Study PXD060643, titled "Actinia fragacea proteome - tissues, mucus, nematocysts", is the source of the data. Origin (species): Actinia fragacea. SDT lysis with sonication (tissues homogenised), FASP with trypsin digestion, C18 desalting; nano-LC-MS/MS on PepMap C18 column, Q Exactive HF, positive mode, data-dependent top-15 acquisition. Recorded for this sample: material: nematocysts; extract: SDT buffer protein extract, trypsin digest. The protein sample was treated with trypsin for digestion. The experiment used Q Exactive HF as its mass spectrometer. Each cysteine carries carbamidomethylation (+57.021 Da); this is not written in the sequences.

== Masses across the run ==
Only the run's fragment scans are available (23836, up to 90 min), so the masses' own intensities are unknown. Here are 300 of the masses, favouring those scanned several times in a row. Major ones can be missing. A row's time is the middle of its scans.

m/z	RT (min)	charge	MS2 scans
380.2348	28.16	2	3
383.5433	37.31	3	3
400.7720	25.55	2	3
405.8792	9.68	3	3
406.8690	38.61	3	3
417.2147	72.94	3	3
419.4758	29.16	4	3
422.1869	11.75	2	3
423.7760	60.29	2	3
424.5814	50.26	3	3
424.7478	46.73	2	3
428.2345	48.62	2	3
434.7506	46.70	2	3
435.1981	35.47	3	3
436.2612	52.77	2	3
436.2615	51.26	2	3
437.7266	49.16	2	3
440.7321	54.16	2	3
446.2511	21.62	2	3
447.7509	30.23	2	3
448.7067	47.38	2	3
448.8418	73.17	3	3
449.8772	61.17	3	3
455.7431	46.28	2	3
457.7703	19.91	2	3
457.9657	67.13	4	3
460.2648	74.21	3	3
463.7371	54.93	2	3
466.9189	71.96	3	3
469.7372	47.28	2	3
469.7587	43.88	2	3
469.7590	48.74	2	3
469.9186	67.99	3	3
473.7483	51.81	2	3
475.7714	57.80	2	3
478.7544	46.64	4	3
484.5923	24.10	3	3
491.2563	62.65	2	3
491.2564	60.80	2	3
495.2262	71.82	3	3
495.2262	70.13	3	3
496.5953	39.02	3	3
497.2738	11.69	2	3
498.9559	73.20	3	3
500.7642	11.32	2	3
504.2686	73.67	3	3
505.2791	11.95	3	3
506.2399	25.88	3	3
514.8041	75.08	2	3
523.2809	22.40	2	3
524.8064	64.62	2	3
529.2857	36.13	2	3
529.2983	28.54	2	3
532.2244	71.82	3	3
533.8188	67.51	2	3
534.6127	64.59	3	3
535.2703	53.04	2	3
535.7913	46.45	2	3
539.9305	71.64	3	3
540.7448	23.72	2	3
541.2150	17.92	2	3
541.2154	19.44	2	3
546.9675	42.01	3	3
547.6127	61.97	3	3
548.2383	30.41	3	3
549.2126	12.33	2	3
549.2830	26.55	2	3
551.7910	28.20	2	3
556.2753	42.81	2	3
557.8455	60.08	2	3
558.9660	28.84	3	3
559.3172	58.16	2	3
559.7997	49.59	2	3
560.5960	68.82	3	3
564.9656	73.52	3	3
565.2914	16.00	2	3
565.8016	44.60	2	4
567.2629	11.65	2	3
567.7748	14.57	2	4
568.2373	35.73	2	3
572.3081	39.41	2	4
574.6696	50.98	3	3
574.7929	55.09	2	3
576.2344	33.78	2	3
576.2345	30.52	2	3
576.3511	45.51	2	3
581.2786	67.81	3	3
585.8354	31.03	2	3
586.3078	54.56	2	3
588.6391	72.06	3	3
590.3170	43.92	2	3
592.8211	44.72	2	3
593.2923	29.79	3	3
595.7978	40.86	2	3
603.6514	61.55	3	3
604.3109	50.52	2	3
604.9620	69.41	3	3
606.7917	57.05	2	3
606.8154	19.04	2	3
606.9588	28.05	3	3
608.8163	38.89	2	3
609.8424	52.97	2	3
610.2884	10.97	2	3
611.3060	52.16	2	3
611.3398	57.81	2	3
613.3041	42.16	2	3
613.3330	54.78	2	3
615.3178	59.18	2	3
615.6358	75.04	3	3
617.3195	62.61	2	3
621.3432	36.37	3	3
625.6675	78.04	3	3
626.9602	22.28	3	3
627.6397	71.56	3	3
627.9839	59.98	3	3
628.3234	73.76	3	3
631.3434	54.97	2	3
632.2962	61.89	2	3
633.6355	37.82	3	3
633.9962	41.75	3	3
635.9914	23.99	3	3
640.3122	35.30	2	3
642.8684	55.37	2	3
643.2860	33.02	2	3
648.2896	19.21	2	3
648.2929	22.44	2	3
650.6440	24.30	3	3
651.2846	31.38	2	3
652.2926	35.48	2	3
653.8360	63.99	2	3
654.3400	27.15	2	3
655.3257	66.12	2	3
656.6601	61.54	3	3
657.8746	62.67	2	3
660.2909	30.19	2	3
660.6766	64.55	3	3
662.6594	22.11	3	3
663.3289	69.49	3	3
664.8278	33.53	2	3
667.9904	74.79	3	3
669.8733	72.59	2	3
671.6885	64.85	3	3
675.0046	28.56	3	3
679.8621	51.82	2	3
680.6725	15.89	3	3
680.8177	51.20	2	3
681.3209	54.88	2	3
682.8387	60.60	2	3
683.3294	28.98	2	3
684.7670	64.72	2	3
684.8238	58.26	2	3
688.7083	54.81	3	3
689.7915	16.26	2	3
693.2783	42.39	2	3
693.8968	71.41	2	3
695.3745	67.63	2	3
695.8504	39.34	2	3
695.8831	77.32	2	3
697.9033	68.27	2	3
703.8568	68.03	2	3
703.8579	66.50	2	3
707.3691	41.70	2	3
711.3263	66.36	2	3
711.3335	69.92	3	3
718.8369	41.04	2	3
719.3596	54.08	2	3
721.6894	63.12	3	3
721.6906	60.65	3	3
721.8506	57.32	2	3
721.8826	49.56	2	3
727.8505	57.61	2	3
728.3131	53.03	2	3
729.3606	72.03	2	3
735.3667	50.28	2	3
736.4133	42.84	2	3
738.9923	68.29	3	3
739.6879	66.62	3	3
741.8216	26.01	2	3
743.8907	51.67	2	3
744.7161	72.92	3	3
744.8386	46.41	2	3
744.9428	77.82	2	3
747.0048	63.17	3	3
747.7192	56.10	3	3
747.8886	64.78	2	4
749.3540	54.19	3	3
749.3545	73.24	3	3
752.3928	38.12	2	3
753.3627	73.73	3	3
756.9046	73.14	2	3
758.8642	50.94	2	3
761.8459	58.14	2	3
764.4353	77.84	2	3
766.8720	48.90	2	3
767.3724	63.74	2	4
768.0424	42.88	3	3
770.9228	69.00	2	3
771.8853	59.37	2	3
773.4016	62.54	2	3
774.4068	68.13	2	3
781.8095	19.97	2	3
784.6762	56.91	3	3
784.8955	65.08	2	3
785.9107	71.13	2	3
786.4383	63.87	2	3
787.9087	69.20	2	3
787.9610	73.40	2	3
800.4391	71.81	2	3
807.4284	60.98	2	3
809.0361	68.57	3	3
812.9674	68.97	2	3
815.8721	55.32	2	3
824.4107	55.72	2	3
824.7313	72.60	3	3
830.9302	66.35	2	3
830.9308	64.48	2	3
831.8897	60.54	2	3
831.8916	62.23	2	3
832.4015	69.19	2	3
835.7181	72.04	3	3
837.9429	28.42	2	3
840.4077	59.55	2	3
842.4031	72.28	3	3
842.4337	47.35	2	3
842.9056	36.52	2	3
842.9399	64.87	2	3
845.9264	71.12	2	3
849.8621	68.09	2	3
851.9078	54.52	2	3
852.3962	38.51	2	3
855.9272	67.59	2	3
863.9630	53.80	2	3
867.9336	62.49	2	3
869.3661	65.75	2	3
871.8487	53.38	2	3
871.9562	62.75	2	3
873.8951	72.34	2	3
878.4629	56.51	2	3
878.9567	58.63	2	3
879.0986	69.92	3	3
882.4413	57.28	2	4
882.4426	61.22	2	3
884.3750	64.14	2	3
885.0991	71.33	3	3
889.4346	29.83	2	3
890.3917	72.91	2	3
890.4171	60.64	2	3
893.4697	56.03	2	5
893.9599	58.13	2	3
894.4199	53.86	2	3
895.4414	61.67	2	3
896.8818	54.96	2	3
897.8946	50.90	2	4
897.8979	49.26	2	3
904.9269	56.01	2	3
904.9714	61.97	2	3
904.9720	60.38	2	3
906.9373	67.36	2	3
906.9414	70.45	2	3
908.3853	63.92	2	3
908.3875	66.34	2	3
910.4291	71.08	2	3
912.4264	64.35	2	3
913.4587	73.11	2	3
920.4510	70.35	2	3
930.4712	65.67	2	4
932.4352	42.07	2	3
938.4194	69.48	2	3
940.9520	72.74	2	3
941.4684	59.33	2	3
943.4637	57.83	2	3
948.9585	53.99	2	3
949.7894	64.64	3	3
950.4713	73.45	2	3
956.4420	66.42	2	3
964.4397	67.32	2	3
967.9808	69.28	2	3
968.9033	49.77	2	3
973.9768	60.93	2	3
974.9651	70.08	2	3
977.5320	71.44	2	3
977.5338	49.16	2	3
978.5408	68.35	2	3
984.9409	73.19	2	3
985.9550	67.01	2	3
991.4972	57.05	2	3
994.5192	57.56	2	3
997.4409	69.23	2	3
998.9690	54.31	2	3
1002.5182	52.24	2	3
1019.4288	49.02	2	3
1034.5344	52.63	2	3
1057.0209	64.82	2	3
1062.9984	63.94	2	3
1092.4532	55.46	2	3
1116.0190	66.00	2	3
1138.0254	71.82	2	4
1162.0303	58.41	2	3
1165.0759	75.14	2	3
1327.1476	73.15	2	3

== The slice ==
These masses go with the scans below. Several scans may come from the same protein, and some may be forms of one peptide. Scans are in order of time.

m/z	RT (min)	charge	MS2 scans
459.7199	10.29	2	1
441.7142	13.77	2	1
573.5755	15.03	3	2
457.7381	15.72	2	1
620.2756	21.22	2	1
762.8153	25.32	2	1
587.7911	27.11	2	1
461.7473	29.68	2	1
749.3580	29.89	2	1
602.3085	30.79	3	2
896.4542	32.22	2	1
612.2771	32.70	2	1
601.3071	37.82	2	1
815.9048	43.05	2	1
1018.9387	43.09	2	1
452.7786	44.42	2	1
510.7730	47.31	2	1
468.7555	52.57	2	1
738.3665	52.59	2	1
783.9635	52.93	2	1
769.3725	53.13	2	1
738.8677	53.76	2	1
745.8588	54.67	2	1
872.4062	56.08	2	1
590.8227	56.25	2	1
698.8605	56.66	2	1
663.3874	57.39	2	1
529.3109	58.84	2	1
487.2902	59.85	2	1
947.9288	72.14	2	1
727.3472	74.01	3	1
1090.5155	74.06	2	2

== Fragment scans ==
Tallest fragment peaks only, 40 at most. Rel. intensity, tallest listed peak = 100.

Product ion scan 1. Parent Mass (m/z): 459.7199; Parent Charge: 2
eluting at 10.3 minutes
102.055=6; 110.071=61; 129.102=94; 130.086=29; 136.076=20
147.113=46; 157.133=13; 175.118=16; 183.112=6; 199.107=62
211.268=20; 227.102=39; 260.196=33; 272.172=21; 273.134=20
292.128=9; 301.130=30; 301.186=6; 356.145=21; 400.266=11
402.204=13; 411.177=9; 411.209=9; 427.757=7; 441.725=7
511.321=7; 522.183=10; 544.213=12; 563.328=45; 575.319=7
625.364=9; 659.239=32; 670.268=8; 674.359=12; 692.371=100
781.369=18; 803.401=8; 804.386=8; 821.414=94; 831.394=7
Assigned peaks: 147.113 is y1 +K, 260.196 is y2 +L, 781.369 is y6, 301.130 is b2 +HY, 544.213 is b4 +QD, 659.239 is b5 +D, 129.102 is y1-H2O, 130.086 is y1-NH3, 411.177 is b3-H2O, 273.134 is a2, 522.183 is int. YQDD, 110.071 is imm H, 136.076 is imm Y
ID: HYQDDLK 95%

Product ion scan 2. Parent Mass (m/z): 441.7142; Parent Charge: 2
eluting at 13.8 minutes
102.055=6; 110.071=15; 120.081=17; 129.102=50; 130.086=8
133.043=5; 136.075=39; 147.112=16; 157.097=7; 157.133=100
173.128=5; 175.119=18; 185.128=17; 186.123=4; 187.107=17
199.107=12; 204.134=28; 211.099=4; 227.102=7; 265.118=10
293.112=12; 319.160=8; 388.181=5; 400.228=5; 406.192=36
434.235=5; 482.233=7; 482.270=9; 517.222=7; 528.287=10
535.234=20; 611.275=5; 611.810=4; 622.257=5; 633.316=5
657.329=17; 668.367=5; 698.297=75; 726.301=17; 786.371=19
Assigned peaks: 147.112 is y1 +K, 204.134 is y2 +G, 319.160 is y3 +D, 406.192 is y4 +S, 535.234 is y5 +E, 698.297 is y6 +Y, 185.128 is b2 +AI, 129.102 is y1-H2O, 130.086 is y1-NH3, 186.123 is y2-H2O, 187.107 is y2-NH3, 388.181 is y4-H2O, 517.222 is y5-H2O, 157.133 is a2, 265.118 is int. YE-CO, 293.112 is int. YE, 102.055 is imm E, 136.075 is imm Y
ID: AIYESDGK 99%

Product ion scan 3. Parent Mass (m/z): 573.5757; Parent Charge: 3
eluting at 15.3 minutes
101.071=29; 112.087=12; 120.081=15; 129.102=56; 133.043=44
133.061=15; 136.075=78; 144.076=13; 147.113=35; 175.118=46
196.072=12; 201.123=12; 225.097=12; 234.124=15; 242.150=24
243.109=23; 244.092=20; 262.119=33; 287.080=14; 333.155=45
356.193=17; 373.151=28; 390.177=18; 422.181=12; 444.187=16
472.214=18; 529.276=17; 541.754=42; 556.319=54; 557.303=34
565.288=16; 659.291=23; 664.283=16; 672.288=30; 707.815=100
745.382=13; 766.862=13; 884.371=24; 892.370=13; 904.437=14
Assigned peaks: no assignments
ID: not identified

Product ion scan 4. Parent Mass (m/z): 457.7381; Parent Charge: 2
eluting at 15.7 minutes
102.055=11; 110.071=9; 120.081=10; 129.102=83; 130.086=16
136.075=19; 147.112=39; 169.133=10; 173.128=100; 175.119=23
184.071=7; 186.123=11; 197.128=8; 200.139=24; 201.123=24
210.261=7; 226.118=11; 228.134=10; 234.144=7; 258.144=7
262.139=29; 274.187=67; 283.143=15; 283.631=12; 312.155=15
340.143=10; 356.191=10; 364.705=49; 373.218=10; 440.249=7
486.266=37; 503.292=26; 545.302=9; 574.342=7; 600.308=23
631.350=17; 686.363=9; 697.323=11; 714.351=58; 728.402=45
Assigned peaks: 175.119 is y1 +R, 274.187 is y2 +V, 486.266 is y4 +PD, 600.308 is y5 +N, 714.351 is y6 +N, 201.123 is b2 +SL, 697.323 is y6-NH3, 173.128 is a2, 312.155 is int. PDV
ID: SLNNPDVR 99%

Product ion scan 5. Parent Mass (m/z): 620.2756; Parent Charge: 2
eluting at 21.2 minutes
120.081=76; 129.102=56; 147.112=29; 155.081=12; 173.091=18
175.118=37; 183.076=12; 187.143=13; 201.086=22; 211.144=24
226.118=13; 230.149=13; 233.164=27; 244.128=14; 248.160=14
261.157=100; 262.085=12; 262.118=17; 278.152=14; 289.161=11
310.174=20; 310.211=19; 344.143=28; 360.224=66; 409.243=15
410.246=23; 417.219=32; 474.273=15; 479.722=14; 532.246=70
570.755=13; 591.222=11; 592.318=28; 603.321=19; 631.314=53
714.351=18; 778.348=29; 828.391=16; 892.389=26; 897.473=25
Assigned peaks: 175.118 is y1 +R, 289.161 is y2 +N, 417.219 is y3 +Q, 532.246 is y4 +D, 631.314 is y5 +V, 778.348 is y6 +M[Oxidation], 892.389 is y7 +N, 201.086 is b2 +EA, 714.351 is y6-CH4SO, 828.391 is y7-CH4SO, 183.076 is b2-H2O, 591.222 is b5-H2O, 173.091 is a2, 120.081 is imm F
ID: EAFNM[Oxidation]VDQNR 99%

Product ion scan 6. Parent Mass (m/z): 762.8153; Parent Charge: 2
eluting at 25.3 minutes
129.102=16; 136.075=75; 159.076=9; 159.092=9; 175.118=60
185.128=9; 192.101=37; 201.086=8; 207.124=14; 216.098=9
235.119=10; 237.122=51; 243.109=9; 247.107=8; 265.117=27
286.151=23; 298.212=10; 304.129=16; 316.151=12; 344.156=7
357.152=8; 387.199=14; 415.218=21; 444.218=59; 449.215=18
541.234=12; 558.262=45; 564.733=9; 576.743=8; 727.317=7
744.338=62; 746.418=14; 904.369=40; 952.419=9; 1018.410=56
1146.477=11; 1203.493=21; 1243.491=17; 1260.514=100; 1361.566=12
Assigned peaks: 175.118 is y1 +R, 387.199 is y3 +PD, 444.218 is y4 +G, 558.262 is y5 +N, 744.338 is y6 +W, 904.369 is y7 +C, 1018.410 is y8 +N, 1146.477 is y9 +Q, 1203.493 is y10 +G, 1260.514 is y11 +G, 1361.566 is y12 +T, 265.117 is b2 +YT, 541.234 is y5-NH3, 727.317 is y6-NH3, 564.733 is y9-H2O^2+, 1243.491 is y11-NH3, 247.107 is b2-H2O, 304.129 is b3-H2O, 237.122 is a2, 159.076 is int. TG, 216.098 is int. TGG, 243.109 is int. QN, 344.156 is int. TGGQ, 357.152 is int. GGQN, 136.075 is imm Y, 159.092 is imm W
ID: YTGGQNCWNGPDR 99%

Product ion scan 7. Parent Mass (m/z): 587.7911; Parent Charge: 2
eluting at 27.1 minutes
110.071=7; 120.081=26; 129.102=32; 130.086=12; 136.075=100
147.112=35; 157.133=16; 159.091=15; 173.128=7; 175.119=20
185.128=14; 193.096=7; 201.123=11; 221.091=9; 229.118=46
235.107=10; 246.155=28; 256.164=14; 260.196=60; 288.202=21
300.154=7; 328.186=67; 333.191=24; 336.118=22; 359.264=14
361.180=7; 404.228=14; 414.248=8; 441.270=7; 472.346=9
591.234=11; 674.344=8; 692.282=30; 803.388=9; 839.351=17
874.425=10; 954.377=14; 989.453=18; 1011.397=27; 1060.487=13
Assigned peaks: 175.119 is y1 +R, 674.344 is y5, 803.388 is y6 +E, 874.425 is y7 +A, 989.453 is y8 +D, 1060.487 is y9 +A, 185.128 is b2 +IA, 300.154 is b3 +D, 157.133 is a2
ID: IADAEEELQR as its M+1 isotope 90%

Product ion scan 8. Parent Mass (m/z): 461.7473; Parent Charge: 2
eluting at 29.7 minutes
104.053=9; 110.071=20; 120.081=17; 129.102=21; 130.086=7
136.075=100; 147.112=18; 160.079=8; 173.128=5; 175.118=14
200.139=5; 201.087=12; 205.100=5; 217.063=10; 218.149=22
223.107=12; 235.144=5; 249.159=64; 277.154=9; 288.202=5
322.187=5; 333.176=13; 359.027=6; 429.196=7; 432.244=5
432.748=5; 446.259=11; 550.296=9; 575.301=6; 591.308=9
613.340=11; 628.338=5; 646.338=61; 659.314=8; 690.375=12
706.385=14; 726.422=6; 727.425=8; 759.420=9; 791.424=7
Assigned peaks: 147.112 is y1 +K, 218.149 is y2 +A, 333.176 is y3 +D, 446.259 is y4 +L, 575.301 is y5 +E, 646.338 is y6 +A, 759.420 is y7 +I, 277.154 is b2 +YI, 129.102 is y1-H2O, 130.086 is y1-NH3, 200.139 is y2-H2O, 249.159 is a2, 201.087 is int. AE, 429.196 is int. AELD, 136.075 is imm Y
ID: YIAELDAK 99%

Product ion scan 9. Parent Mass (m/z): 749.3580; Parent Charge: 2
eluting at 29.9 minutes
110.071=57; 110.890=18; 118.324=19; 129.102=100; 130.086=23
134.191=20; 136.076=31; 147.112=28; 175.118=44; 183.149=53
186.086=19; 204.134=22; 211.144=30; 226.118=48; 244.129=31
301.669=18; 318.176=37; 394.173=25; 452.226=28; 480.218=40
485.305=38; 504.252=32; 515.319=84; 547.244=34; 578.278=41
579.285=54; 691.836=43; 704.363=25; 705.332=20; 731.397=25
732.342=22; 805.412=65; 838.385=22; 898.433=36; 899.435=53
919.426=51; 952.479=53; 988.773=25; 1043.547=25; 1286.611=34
Assigned peaks: 147.112 is y1 +K, 204.134 is y2 +G, 318.176 is y3 +N, 547.244 is y5 +ND, 919.426 is y8 +CVI, 578.278 is y10^2+ +HV, 691.836 is y12^2+ +LN, 480.218 is b4, 579.285 is b5 +V, 838.385 is b7 +CV, 129.102 is y1-H2O, 130.086 is y1-NH3, 452.226 is a4, 110.071 is imm H
ID: DLNHVCVINDNGK 99%

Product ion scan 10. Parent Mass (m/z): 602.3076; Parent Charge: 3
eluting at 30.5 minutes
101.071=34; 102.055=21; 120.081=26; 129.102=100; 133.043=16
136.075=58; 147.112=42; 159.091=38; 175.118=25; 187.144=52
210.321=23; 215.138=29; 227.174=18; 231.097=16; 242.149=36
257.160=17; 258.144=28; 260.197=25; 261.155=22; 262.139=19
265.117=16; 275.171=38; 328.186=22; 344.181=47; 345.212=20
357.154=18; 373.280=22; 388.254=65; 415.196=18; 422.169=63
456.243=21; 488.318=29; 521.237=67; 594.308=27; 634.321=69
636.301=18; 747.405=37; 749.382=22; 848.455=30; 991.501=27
Assigned peaks: no assignments
ID: none found

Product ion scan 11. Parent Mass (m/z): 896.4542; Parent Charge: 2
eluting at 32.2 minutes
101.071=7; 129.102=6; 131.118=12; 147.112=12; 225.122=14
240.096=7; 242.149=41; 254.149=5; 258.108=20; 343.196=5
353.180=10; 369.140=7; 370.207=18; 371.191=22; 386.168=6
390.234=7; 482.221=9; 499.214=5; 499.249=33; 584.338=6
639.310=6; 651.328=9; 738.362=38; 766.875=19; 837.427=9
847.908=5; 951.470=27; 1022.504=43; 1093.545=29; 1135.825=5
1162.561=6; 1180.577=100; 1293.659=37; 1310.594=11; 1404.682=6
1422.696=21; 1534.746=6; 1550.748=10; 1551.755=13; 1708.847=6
Assigned peaks: 147.112 is y1 +K, 390.234 is y4 +SGV, 651.328 is y7 +SSS, 738.362 is y8 +S, 837.427 is y9 +V, 951.470 is y10 +N, 1022.504 is y11 +A, 1093.545 is y12 +A, 1180.577 is y13 +S, 1293.659 is y14 +I, 1422.696 is y15 +E, 1550.748 is y16 +Q, 242.149 is b2 +LQ, 370.207 is b3 +Q, 499.249 is b4 +E, 129.102 is y1-H2O, 1162.561 is y13-H2O, 1404.682 is y15-H2O, 766.875 is y16-H2O^2+, 225.122 is b2-NH3, 353.180 is b3-NH3, 482.221 is b4-NH3, 240.096 is int. QE-H2O, 258.108 is int. QE, 343.196 is int. ISAA, 371.191 is int. QEI, 386.168 is int. QQE, 101.071 is imm Q, 1551.755 is y16 13C
ID: LQQEISAANVSSSSSGVK 99%

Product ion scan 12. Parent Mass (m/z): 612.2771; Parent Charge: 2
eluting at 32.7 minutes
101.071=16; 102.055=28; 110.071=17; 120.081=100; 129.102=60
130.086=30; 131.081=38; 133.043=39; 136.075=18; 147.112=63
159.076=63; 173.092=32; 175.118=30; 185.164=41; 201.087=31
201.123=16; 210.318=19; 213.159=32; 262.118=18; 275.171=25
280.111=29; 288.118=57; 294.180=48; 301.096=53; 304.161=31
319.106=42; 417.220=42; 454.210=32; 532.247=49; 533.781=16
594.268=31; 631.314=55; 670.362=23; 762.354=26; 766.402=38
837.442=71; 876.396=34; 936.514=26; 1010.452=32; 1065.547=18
Compared with scan 5, this peptide measures about 16.00 Da lighter. Recurring here: scan 5's b2, y1, y3, y4 and y5. Shifted by that mass: that scan's y6 to 762.354, y7 to 876.396.
Assigned peaks: 175.118 is y1 +R, 417.220 is y3 +QN, 532.247 is y4 +D, 631.314 is y5 +V, 762.354 is y6 +M, 876.396 is y7 +N, 201.087 is b2 +EA, 102.055 is a1, 173.092 is a2, 101.071 is imm Q, 120.081 is imm F
ID: EAFNMVDQNR 99%

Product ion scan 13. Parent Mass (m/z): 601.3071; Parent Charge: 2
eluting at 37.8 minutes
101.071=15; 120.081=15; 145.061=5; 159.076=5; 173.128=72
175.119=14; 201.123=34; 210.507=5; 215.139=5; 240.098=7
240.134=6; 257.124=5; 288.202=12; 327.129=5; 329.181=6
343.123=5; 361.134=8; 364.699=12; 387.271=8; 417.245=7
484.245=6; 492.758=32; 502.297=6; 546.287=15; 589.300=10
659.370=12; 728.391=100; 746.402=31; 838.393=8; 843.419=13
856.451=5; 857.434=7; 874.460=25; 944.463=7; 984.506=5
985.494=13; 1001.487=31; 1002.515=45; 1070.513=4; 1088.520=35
Assigned peaks: 175.119 is y1 +R, 288.202 is y2 +I, 387.271 is y3 +V, 502.297 is y4 +D, 728.391 is y6 +PE, 364.699 is y6^2+, 843.419 is y7 +D, 944.463 is y8 +T, 1001.487 is y9 +G, 1088.520 is y10 +S, 201.123 is b2 +IS, 1070.513 is y10-H2O, 240.134 is b3-H2O, 173.128 is a2, 145.061 is int. SG, 159.076 is int. GT, 361.134 is int. SGTD
ID: ISGTDPEDVIR 99%
Probable co-eluting peptide: TVQQSLEEIR (2+), giving 329.181 is b3, 417.245 is y3, 546.287 is y4, 659.370 is y5, 746.402 is y6, 874.460 is y7, 1002.515 is y8

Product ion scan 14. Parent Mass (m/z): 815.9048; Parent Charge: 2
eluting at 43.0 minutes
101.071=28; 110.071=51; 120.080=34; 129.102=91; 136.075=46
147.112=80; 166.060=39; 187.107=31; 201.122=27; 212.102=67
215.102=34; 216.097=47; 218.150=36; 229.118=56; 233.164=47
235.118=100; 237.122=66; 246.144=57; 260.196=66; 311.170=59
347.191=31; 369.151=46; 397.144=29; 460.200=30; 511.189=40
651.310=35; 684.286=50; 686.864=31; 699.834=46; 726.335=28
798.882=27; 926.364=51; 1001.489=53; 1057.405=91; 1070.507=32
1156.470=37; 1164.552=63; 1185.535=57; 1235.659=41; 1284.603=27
Assigned peaks: no assignments
ID: unidentified

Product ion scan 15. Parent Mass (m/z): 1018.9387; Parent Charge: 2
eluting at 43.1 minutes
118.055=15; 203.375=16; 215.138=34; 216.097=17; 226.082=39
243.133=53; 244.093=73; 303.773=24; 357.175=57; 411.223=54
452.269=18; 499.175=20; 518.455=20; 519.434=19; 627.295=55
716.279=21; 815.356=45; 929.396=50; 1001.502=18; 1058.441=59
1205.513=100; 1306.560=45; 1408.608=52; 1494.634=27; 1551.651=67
Assigned peaks: 411.223 is y3 +TYK, 627.295 is y5 +TD, 815.356 is y7 +GM, 929.396 is y8 +N, 1058.441 is y9 +E, 1205.513 is y10 +F, 1306.560 is y11 +T, 1494.634 is y13 +ST, 1551.651 is y14 +G, 243.133 is b2 +IE, 357.175 is b3 +N, 215.138 is a2, 216.097 is int. EN-CO, 226.082 is int. EN-H2O, 244.093 is int. EN
ID: IENEGSTTFENGMTDTYK 99%

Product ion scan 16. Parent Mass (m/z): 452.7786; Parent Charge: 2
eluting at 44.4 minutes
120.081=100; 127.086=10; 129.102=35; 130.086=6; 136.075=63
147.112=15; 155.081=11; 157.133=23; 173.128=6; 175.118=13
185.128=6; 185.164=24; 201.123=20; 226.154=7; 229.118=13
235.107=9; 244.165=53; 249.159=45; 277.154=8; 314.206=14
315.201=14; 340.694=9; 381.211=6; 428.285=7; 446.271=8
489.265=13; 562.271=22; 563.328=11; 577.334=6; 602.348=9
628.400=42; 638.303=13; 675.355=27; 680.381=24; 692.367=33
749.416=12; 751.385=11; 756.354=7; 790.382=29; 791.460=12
Assigned peaks: 147.112 is y1 +K, 428.285 is y4 +APL, 201.123 is b2 +TV, 129.102 is y1-H2O, 130.086 is y1-NH3, 173.128 is a2, 136.075 is imm Y
ID: TVYIAPLK 80%; alternatively TVYIALPK 10%

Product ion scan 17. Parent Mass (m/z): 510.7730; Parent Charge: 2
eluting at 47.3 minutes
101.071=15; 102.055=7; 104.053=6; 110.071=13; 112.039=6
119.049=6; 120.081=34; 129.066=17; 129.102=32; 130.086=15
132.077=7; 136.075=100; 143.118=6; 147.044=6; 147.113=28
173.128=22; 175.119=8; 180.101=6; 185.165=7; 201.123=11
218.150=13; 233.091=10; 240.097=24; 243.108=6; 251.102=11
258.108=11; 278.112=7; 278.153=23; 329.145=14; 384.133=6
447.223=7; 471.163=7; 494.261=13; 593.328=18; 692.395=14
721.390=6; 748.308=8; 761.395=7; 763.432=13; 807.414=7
Assigned peaks: 147.113 is y1 +K, 218.150 is y2 +A, 494.261 is y4 +FE, 593.328 is y5 +V, 692.395 is y6 +V, 763.432 is y7 +A, 258.108 is b2 +[Acetyl]-SQ, 329.145 is b3 +A, 129.102 is y1-H2O, 130.086 is y1-NH3, 201.123 is y2-NH3, 240.097 is b2-H2O, 102.055 is a1, 447.223 is int. VFEA, 101.071 is imm Q, 120.081 is imm F
ID: [Acetyl]-SQAVVFEAK 99%

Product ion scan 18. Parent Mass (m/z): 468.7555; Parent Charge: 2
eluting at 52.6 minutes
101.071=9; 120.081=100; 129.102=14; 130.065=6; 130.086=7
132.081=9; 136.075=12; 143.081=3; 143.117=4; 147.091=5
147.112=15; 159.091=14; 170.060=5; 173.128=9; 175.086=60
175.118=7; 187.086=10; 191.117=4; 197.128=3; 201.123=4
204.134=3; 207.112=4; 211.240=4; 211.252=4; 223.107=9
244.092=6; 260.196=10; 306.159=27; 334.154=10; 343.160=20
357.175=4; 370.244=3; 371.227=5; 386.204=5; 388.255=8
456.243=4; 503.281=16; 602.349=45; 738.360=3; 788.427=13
Assigned peaks: 147.112 is y1 +K, 260.196 is y2 +L, 388.255 is y3 +Q, 503.281 is y4 +D, 602.349 is y5 +V, 788.427 is y6 +W, 334.154 is b2 +FW, 129.102 is y1-H2O, 130.086 is y1-NH3, 370.244 is y3-H2O, 371.227 is y3-NH3, 386.204 is y6-NH3^2+, 306.159 is a2, 244.092 is int. DQ, 343.160 is int. VDQ, 357.175 is int. DQL, 456.243 is int. VDQL, 101.071 is imm Q, 120.081 is imm F, 159.091 is imm W
ID: FWVDQLK as its M+1 isotope 99%

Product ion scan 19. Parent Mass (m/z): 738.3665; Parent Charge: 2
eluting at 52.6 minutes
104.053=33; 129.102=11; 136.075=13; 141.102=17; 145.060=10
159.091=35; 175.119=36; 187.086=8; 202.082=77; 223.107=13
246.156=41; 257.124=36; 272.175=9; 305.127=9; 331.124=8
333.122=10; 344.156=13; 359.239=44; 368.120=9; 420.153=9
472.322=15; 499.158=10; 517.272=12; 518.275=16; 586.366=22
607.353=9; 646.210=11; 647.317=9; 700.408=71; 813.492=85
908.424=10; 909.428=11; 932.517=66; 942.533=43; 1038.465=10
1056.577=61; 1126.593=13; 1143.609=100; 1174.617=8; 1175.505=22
Assigned peaks: 175.119 is y1 +R, 246.156 is y2 +A, 359.239 is y3 +I, 472.322 is y4 +I, 586.366 is y5 +N, 700.408 is y6 +N, 813.492 is y7 +L, 942.533 is y8 +E, 1056.577 is y9 +N, 1143.609 is y10 +S, 145.060 is b2 +SG, 202.082 is b3 +G, 333.122 is b4 +M, 420.153 is b5 +S, 646.210 is b7-NH3, 305.127 is a4, 331.124 is int. SNE, 104.053 is imm M
ID: SGGMSNELNNIIAR 99%

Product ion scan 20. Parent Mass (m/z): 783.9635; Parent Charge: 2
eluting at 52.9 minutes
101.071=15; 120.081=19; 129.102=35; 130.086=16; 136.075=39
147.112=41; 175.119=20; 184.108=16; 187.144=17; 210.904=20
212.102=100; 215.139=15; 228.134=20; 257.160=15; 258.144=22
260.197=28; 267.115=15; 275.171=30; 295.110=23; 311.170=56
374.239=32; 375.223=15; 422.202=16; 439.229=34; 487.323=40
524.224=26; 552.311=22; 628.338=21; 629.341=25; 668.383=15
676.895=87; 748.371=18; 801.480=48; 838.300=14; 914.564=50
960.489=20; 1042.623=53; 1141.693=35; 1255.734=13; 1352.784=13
Assigned peaks: 147.112 is y1 +K, 275.171 is y2 +Q, 374.239 is y3 +V, 487.323 is y4 +I, 801.480 is y7 +NTV, 914.564 is y8 +I, 1042.623 is y9 +Q, 1141.693 is y10 +V, 1255.734 is y11 +N, 1352.784 is y12 +P, 676.895 is y12^2+, 215.139 is b2 +LT, 129.102 is y1-H2O, 130.086 is y1-NH3, 257.160 is y2-H2O, 258.144 is y2-NH3, 668.383 is y12-NH3^2+, 187.144 is a2, 184.108 is int. PN-CO, 212.102 is int. PN, 228.134 is int. VQ, 311.170 is int. PNV, 439.229 is int. PNVQ, 552.311 is int. PNVQI, 101.071 is imm Q
ID: LTPNVQINTVIVQK 99%

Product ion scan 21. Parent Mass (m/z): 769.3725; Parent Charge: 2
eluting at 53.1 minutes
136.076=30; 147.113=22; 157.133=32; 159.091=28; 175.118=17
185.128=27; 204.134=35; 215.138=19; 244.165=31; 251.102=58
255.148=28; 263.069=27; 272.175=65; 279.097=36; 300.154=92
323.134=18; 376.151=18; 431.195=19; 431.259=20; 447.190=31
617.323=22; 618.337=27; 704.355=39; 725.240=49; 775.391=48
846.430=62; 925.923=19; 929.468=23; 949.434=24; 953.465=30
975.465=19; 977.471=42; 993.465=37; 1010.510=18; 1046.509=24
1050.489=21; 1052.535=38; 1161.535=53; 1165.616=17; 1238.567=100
Assigned peaks: 147.113 is y1 +K, 204.134 is y2 +G, 431.259 is y4 +QV, 617.323 is y6 +GE, 704.355 is y7 +S, 775.391 is y8 +A, 846.430 is y9 +A, 977.471 is y10 +M, 185.128 is b2 +AL, 300.154 is b3 +D, 447.190 is b4 +M[Oxidation], 157.133 is a2, 376.151 is int. LDM[Oxidation]
ID: ALDM[Oxidation]IMAASGEQVGK as its M+1 isotope 90%

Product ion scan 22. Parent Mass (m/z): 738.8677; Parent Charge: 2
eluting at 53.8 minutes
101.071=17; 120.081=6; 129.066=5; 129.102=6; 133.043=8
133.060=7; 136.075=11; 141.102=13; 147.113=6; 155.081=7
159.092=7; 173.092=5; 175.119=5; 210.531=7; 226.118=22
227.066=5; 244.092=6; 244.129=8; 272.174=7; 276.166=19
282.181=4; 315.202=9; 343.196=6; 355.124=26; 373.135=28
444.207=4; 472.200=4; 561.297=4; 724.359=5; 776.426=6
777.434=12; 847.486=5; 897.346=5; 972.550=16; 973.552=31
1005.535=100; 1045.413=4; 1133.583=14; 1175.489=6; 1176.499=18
Assigned peaks: 175.119 is y1 +R, 276.166 is y2 +T, 561.297 is y5 +GID, 724.359 is y6 +Y, 1005.535 is y9 +PAL, 373.135 is b3 +EDQ, 472.200 is b4 +V, 227.066 is b2-H2O, 355.124 is b3-H2O, 444.207 is a4, 244.092 is int. DQ, 282.181 is int. PAL, 101.071 is imm Q, 136.075 is imm Y
ID: EDQVPALYGIDTR 99%

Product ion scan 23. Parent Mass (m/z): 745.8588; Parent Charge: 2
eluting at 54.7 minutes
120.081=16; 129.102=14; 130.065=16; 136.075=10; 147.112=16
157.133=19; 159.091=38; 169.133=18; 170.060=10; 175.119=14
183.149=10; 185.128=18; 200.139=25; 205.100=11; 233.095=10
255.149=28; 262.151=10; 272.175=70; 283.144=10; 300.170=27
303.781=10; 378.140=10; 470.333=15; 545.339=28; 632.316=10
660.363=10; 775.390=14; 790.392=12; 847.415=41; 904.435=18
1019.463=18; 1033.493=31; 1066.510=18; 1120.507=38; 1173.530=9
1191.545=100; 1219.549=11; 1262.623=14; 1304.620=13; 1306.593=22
Assigned peaks: 175.119 is y1 +R, 262.151 is y2 +S, 545.339 is y5 +GLI, 660.363 is y6 +D, 775.390 is y7 +D, 904.435 is y8 +E, 1019.463 is y9 +D, 1120.507 is y10 +T, 1191.545 is y11 +A, 1304.620 is y12 +L, 300.170 is b2 +WL, 1173.530 is y11-H2O, 272.175 is a2, 157.133 is int. LA-CO, 185.128 is int. LA, 159.091 is imm W
ID: WLATDEDDGLISR 99%

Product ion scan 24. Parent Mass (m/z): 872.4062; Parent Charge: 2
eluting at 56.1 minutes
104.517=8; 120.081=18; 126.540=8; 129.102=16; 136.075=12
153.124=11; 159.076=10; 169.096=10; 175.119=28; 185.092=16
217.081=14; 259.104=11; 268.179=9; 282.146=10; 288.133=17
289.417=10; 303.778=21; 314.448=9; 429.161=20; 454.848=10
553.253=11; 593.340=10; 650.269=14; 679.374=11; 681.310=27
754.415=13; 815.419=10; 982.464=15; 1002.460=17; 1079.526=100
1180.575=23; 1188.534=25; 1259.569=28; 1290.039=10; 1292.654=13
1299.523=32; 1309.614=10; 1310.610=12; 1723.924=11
Assigned peaks: 175.119 is y1 +R, 553.253 is y4 +AFC, 681.310 is y6 +GA, 1079.526 is y10, 1180.575 is y11 +T, 1309.614 is y12 +E, 288.133 is b3-H2O, 120.081 is imm F, 1310.610 is y12 13C
ID: AFSEETPSTIGAAFCR 90%

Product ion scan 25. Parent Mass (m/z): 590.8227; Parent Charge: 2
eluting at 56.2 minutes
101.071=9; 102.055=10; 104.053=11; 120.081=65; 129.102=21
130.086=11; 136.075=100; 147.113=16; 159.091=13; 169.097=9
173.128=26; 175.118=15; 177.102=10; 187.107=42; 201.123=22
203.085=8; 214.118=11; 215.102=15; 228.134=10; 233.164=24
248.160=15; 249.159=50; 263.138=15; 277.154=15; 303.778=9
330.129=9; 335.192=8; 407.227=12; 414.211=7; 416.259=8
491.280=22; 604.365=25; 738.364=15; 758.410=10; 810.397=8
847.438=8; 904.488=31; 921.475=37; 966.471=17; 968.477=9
Assigned peaks: 147.113 is y1 +K, 248.160 is y2 +T, 335.192 is y3 +S, 491.280 is y5 +GV, 604.365 is y6 +I, 904.488 is y8 +NW, 277.154 is b2 +YL, 129.102 is y1-H2O, 130.086 is y1-NH3, 249.159 is a2, 414.211 is int. LNW, 136.075 is imm Y, 159.091 is imm W
ID: YLNWIGVSTK 99%

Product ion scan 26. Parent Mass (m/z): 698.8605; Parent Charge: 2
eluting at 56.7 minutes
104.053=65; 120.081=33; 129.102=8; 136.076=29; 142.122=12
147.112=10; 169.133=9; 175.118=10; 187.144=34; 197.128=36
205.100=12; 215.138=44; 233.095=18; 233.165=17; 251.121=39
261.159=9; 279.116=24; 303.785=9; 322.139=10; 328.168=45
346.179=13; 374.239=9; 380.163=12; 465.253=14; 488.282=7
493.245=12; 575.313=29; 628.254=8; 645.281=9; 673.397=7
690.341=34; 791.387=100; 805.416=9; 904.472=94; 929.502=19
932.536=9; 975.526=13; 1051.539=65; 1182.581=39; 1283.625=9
Assigned peaks: no assignments
ID: unassigned

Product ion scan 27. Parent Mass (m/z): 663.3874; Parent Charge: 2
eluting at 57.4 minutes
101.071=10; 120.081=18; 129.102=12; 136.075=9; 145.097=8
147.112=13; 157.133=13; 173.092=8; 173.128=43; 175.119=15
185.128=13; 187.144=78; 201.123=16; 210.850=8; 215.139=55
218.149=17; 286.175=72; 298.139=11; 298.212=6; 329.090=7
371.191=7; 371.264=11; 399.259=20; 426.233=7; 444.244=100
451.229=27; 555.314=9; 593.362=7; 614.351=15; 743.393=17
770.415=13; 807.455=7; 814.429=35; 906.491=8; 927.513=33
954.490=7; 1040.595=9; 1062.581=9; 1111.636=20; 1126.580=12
Assigned peaks: 147.112 is y1 +K, 218.149 is y2 +A, 444.244 is y4 +PE, 614.351 is y6 +GI, 743.393 is y7 +E, 814.429 is y8 +A, 927.513 is y9 +I, 1040.595 is y10 +I, 1111.636 is y11 +A, 215.139 is b2 +TI, 286.175 is b3 +A, 399.259 is b4 +I, 129.102 is y1-H2O, 201.123 is y2-NH3, 426.233 is y4-H2O, 187.144 is a2, 371.264 is a4, 157.133 is int. IA-CO, 185.128 is int. IA, 298.139 is int. PEA, 298.212 is int. IAI, 371.191 is int. IAEG
ID: TIAIIAEGIPEAK 99%
Probable co-eluting peptide: TVTAM[Oxidation]DVVYALK (2+), giving 593.362 is y5, 807.455 is y7, 954.490 is y8, 1126.580 is y10

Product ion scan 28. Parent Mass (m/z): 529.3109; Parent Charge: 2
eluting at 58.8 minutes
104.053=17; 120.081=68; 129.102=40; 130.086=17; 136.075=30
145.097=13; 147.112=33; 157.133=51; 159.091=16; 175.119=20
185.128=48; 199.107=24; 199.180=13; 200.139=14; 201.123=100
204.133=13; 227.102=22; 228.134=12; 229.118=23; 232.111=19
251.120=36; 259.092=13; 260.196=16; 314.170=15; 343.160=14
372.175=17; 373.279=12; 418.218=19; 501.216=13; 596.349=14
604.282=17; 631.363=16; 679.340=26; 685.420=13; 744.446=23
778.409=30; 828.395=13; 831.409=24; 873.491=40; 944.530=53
Assigned peaks: 147.112 is y1 +K, 260.196 is y2 +L, 373.279 is y3 +I, 631.363 is y5 +EE, 744.446 is y6 +L, 873.491 is y7 +E, 944.530 is y8 +A, 185.128 is b2 +IA, 314.170 is b3 +E, 129.102 is y1-H2O, 130.086 is y1-NH3, 157.133 is a2, 372.175 is int. ELE, 501.216 is int. ELEE
ID: IAELEEILK 99%

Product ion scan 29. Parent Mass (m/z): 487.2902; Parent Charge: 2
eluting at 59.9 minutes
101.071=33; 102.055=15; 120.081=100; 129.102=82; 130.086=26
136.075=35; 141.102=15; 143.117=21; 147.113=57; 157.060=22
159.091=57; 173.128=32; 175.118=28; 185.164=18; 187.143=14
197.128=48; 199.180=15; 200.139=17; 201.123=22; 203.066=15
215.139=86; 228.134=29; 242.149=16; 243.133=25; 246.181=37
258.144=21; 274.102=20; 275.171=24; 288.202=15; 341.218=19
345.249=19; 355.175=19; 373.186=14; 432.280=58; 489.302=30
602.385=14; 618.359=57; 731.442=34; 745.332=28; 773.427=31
Assigned peaks: 147.113 is y1 +K, 246.181 is y2 +V, 345.249 is y3 +V, 432.280 is y4 +S, 618.359 is y5 +W, 731.442 is y6 +L, 243.133 is b2 +EL, 129.102 is y1-H2O, 130.086 is y1-NH3, 102.055 is a1, 215.139 is a2, 355.175 is int. WSV-H2O, 373.186 is int. WSV, 159.091 is imm W
ID: ELLWSVVK 99%
Probable co-eluting peptide: SDALKDDIITLQK (3+), giving 203.066 is b2, 274.102 is b3, 275.171 is y2, 489.302 is y4, 602.385 is y5, 745.332 is b7

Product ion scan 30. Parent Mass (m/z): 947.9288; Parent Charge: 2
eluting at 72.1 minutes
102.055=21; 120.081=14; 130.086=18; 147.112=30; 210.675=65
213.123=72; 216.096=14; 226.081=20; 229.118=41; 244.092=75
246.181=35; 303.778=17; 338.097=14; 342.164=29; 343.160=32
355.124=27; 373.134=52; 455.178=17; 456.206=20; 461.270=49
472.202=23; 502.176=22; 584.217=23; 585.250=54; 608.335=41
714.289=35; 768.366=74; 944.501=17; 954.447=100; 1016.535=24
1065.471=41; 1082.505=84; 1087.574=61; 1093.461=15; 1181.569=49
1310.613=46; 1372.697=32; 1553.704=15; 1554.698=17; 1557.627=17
Assigned peaks: 147.112 is y1 +K, 246.181 is y2 +V, 461.270 is y4 +SQ, 608.335 is y5 +F, 768.366 is y6 +C, 954.447 is y7 +W, 1082.505 is y8 +Q, 1181.569 is y9 +V, 1310.613 is y10 +E, 1553.704 is y12 +NE, 213.123 is b2 +[Acetyl]-AV, 342.164 is b3 +E, 456.206 is b4 +N, 585.250 is b5 +E, 714.289 is b6 +E, 130.086 is y1-NH3, 1065.471 is y8-NH3, 216.096 is int. SQ, 226.081 is int. EN-H2O, 229.118 is int. VE, 244.092 is int. EN, 343.160 is int. VEN, 355.124 is int. ENE-H2O, 373.134 is int. ENE, 472.202 is int. VENE, 502.176 is int. ENEE, 102.055 is imm E, 120.081 is imm F, 1554.698 is y12 13C
ID: [Acetyl]-AVENEEVQWCFSQVK 90%

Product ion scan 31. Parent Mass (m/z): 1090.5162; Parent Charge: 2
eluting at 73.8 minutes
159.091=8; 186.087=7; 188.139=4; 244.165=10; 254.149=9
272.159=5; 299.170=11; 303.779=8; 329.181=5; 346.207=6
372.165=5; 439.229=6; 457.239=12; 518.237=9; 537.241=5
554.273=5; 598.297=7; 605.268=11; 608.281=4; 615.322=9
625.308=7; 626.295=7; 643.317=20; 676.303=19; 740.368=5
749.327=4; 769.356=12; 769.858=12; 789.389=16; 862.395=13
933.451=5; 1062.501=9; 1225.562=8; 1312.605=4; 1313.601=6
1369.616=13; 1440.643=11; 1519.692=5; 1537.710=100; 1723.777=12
Assigned peaks: 244.165 is y2 +PK, 518.237 is y5 +GGC, 605.268 is y6 +S, 676.303 is y7 +A, 789.389 is y8 +L, 1062.501 is y10 +CI, 1225.562 is y11 +Y, 1312.605 is y12 +S, 1369.616 is y13 +G, 1440.643 is y14 +A, 1537.710 is y15 +P, 769.356 is y15^2+, 1723.777 is y16 +W, 862.395 is y16^2+, 272.159 is b3 +ASL, 329.181 is b4 +G, 457.239 is b5 +Q, 643.317 is b6 +W, 740.368 is b7 +P, 1519.692 is y15-H2O, 254.149 is b3-H2O, 439.229 is b5-H2O, 625.308 is b6-H2O, 626.295 is b6-NH3, 615.322 is a6, 186.087 is int. GQ, 299.170 is int. LGQ, 372.165 is int. GQW, 159.091 is imm W, 769.858 is y15^2+ 13C, 1313.601 is y12 13C
ID: ASLGQWPAGSYCILASGGCPK 99%

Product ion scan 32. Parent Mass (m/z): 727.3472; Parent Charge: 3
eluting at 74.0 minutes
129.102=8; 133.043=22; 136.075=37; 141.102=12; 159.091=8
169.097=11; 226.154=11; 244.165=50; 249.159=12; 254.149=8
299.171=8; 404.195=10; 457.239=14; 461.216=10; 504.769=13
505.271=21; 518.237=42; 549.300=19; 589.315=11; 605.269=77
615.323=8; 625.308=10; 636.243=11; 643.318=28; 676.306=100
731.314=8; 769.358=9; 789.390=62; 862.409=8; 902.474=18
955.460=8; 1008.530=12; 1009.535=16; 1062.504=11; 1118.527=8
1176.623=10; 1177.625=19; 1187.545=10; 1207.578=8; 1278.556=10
Same neutral mass as scan 31, at another charge and at about the same time. The peaks in common include scan 31's b6, y2, y5, y6, y7, y8, y10 and y15^2+.
Assigned peaks: 244.165 is y2 +PK, 404.195 is y3 +C, 461.216 is y4 +G, 518.237 is y5 +G, 605.269 is y6 +S, 676.306 is y7 +A, 789.390 is y8 +L, 902.474 is y9 +I, 1062.504 is y10 +C, 769.358 is y15^2+, 457.239 is b5, 643.318 is b6 +W, 955.460 is b10, 1118.527 is b11 +Y, 1278.556 is b12 +C, 129.102 is y1-H2O, 226.154 is y2-H2O, 254.149 is b3-H2O, 625.308 is b6-H2O, 615.323 is a6, 141.102 is int. PA-CO, 169.097 is int. PA, 299.171 is int. LGQ, 636.243 is int. PAGSYC, 133.043 is imm C(cam), 136.075 is imm Y, 159.091 is imm W
ID: ASLGQWPAGSYCILASGGCPK 99%

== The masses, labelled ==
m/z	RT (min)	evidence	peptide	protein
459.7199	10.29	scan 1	HYQDDLK	Hypoxanthine phosphoribosyltransferase (A0A6P8IJT1)
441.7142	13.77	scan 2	AIYESDGK	ATP-citrate synthase (A0A6P8IMK3)
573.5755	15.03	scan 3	unknown	-
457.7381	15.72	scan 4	SLNNPDVR	ATP-citrate synthase (A0A6P8IMK3)
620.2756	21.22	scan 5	EAFNM[Oxidation]VDQNR	Myosin regulatory light polypeptide 9-like (A0A6P8H882)
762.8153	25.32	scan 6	YTGGQNCWNGPDR	Glucosidase 2 subunit beta (A0A6P8HD93)
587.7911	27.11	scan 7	IADAEEELQR as its M+1 isotope	Centrosomal protein of 290 kDa-like (A0A6P8IMQ0)
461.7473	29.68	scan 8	YIAELDAK	ATP-citrate synthase (A0A6P8IMK3)
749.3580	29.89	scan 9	DLNHVCVINDNGK	Hypoxanthine phosphoribosyltransferase (A0A6P8IJT1)
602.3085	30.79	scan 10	unknown	-
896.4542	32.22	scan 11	LQQEISAANVSSSSSGVK	Centrosomal protein of 290 kDa-like (A0A6P8IMQ0)
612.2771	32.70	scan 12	EAFNMVDQNR	Myosin regulatory light polypeptide 9-like (A0A6P8H882)
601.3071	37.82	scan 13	ISGTDPEDVIR	Myosin regulatory light polypeptide 9-like (A0A6P8H882)
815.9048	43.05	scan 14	unknown	-
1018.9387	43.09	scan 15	IENEGSTTFENGMTDTYK	Lipoxygenase homology domain-containing protein 1-like (A0A6P8HWB2)
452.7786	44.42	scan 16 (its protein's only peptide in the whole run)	TVYIAPLK (uncertain)	Activating signal cointegrator 1 complex subunit 3 (A0A6P8HNX3), if the peptide is right (rests on one peptide)
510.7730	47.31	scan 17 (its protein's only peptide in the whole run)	[Acetyl]-SQAVVFEAK	5-formyltetrahydrofolate cyclo-ligase (A0A6P8HFG4) (rests on one peptide)
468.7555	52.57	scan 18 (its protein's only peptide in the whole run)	FWVDQLK as its M+1 isotope	Ras-related protein Rab-24-like (A0A6P8HXA4) (rests on one peptide)
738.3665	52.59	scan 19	SGGMSNELNNIIAR	ATP-citrate synthase (A0A6P8IMK3)
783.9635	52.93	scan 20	LTPNVQINTVIVQK	Beta-parvin-like (A0A6P8HGM1)
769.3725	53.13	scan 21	ALDM[Oxidation]IMAASGEQVGK as its M+1 isotope	Uncharacterized protein LOC116290938 (A0A6P8HMQ5)
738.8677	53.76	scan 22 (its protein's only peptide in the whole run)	EDQVPALYGIDTR	Carbamoyl-phosphate synthase [ammonia], mitochondrial-like (A0A6P8I0U7) (rests on one peptide)
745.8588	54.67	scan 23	WLATDEDDGLISR	Lipoxygenase homology domain-containing protein 1-like (A0A6P8HWB2)
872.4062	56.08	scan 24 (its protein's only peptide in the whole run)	AFSEETPSTIGAAFCR	Ras-related protein Rab-24-like (A0A6P8HXA4) (rests on one peptide)
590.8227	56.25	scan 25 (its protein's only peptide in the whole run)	YLNWIGVSTK	6-phosphofructo-2-kinase/fructose-2, 6-bisphosphatase 1-like (A0A6P8HU26) (rests on one peptide)
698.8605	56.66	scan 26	unknown	-
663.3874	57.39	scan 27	TIAIIAEGIPEAK	ATP-citrate synthase (A0A6P8IMK3)
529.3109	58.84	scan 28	IAELEEILK	Centrosomal protein of 290 kDa-like (A0A6P8IMQ0)
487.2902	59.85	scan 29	ELLWSVVK	Lipoxygenase homology domain-containing protein 1-like (A0A6P8HWB2)
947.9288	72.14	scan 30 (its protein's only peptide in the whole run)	[Acetyl]-AVENEEVQWCFSQVK	Serine/threonine-protein phosphatase 2A 55 kDa regulatory subunit B (A0A6P8I6U5) (rests on one peptide)
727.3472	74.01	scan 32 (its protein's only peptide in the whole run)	ASLGQWPAGSYCILASGGCPK	Uncharacterized protein LOC116288220 isoform X1 (A0A6P8H5V5) (rests on one peptide)
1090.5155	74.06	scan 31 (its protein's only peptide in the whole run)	ASLGQWPAGSYCILASGGCPK	Uncharacterized protein LOC116288220 isoform X1 (A0A6P8H5V5) (rests on one peptide)

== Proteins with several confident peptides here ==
- Scans 1 and 9: 2 peptides of Hypoxanthine phosphoribosyltransferase (LOC116301733, A0A6P8IJT1, Actinia tenebrosa). These scans cover residues 26-32 and 201-213 of its 220 residues.
- Scans 2, 4, 8, 19 and 27: 5 peptides of ATP-citrate synthase (LOC116302957, A0A6P8IMK3, Actinia tenebrosa). These scans cover residues 5-12, 251-258, 581-593, 651-664 and 967-974 of its 1093 residues.
- Scans 5, 12 and 13: 2 peptides of Myosin regulatory light polypeptide 9-like (LOC116288977, A0A6P8H882, Actinia tenebrosa). These scans cover residues 38-47 and 96-106 of its 172 residues.
- Scans 7, 11 and 28: 3 peptides of Centrosomal protein of 290 kDa-like (LOC116302632, A0A6P8IMQ0, Actinia tenebrosa). These scans cover residues 1785-1794, 1914-1931 and 2089-2097 of its 3056 residues.
- Scans 15, 23 and 29: 3 peptides of Lipoxygenase homology domain-containing protein 1-like (LOC116296752, A0A6P8HWB2, Actinia tenebrosa). These scans cover residues 126-146 and 324-341 of its 576 residues.
- Scans 18 and 24: 2 peptides of Ras-related protein Rab-24-like (LOC116296143, A0A6P8HXA4, Actinia tenebrosa). These scans cover residues 30-45 and 99-105 of its 198 residues.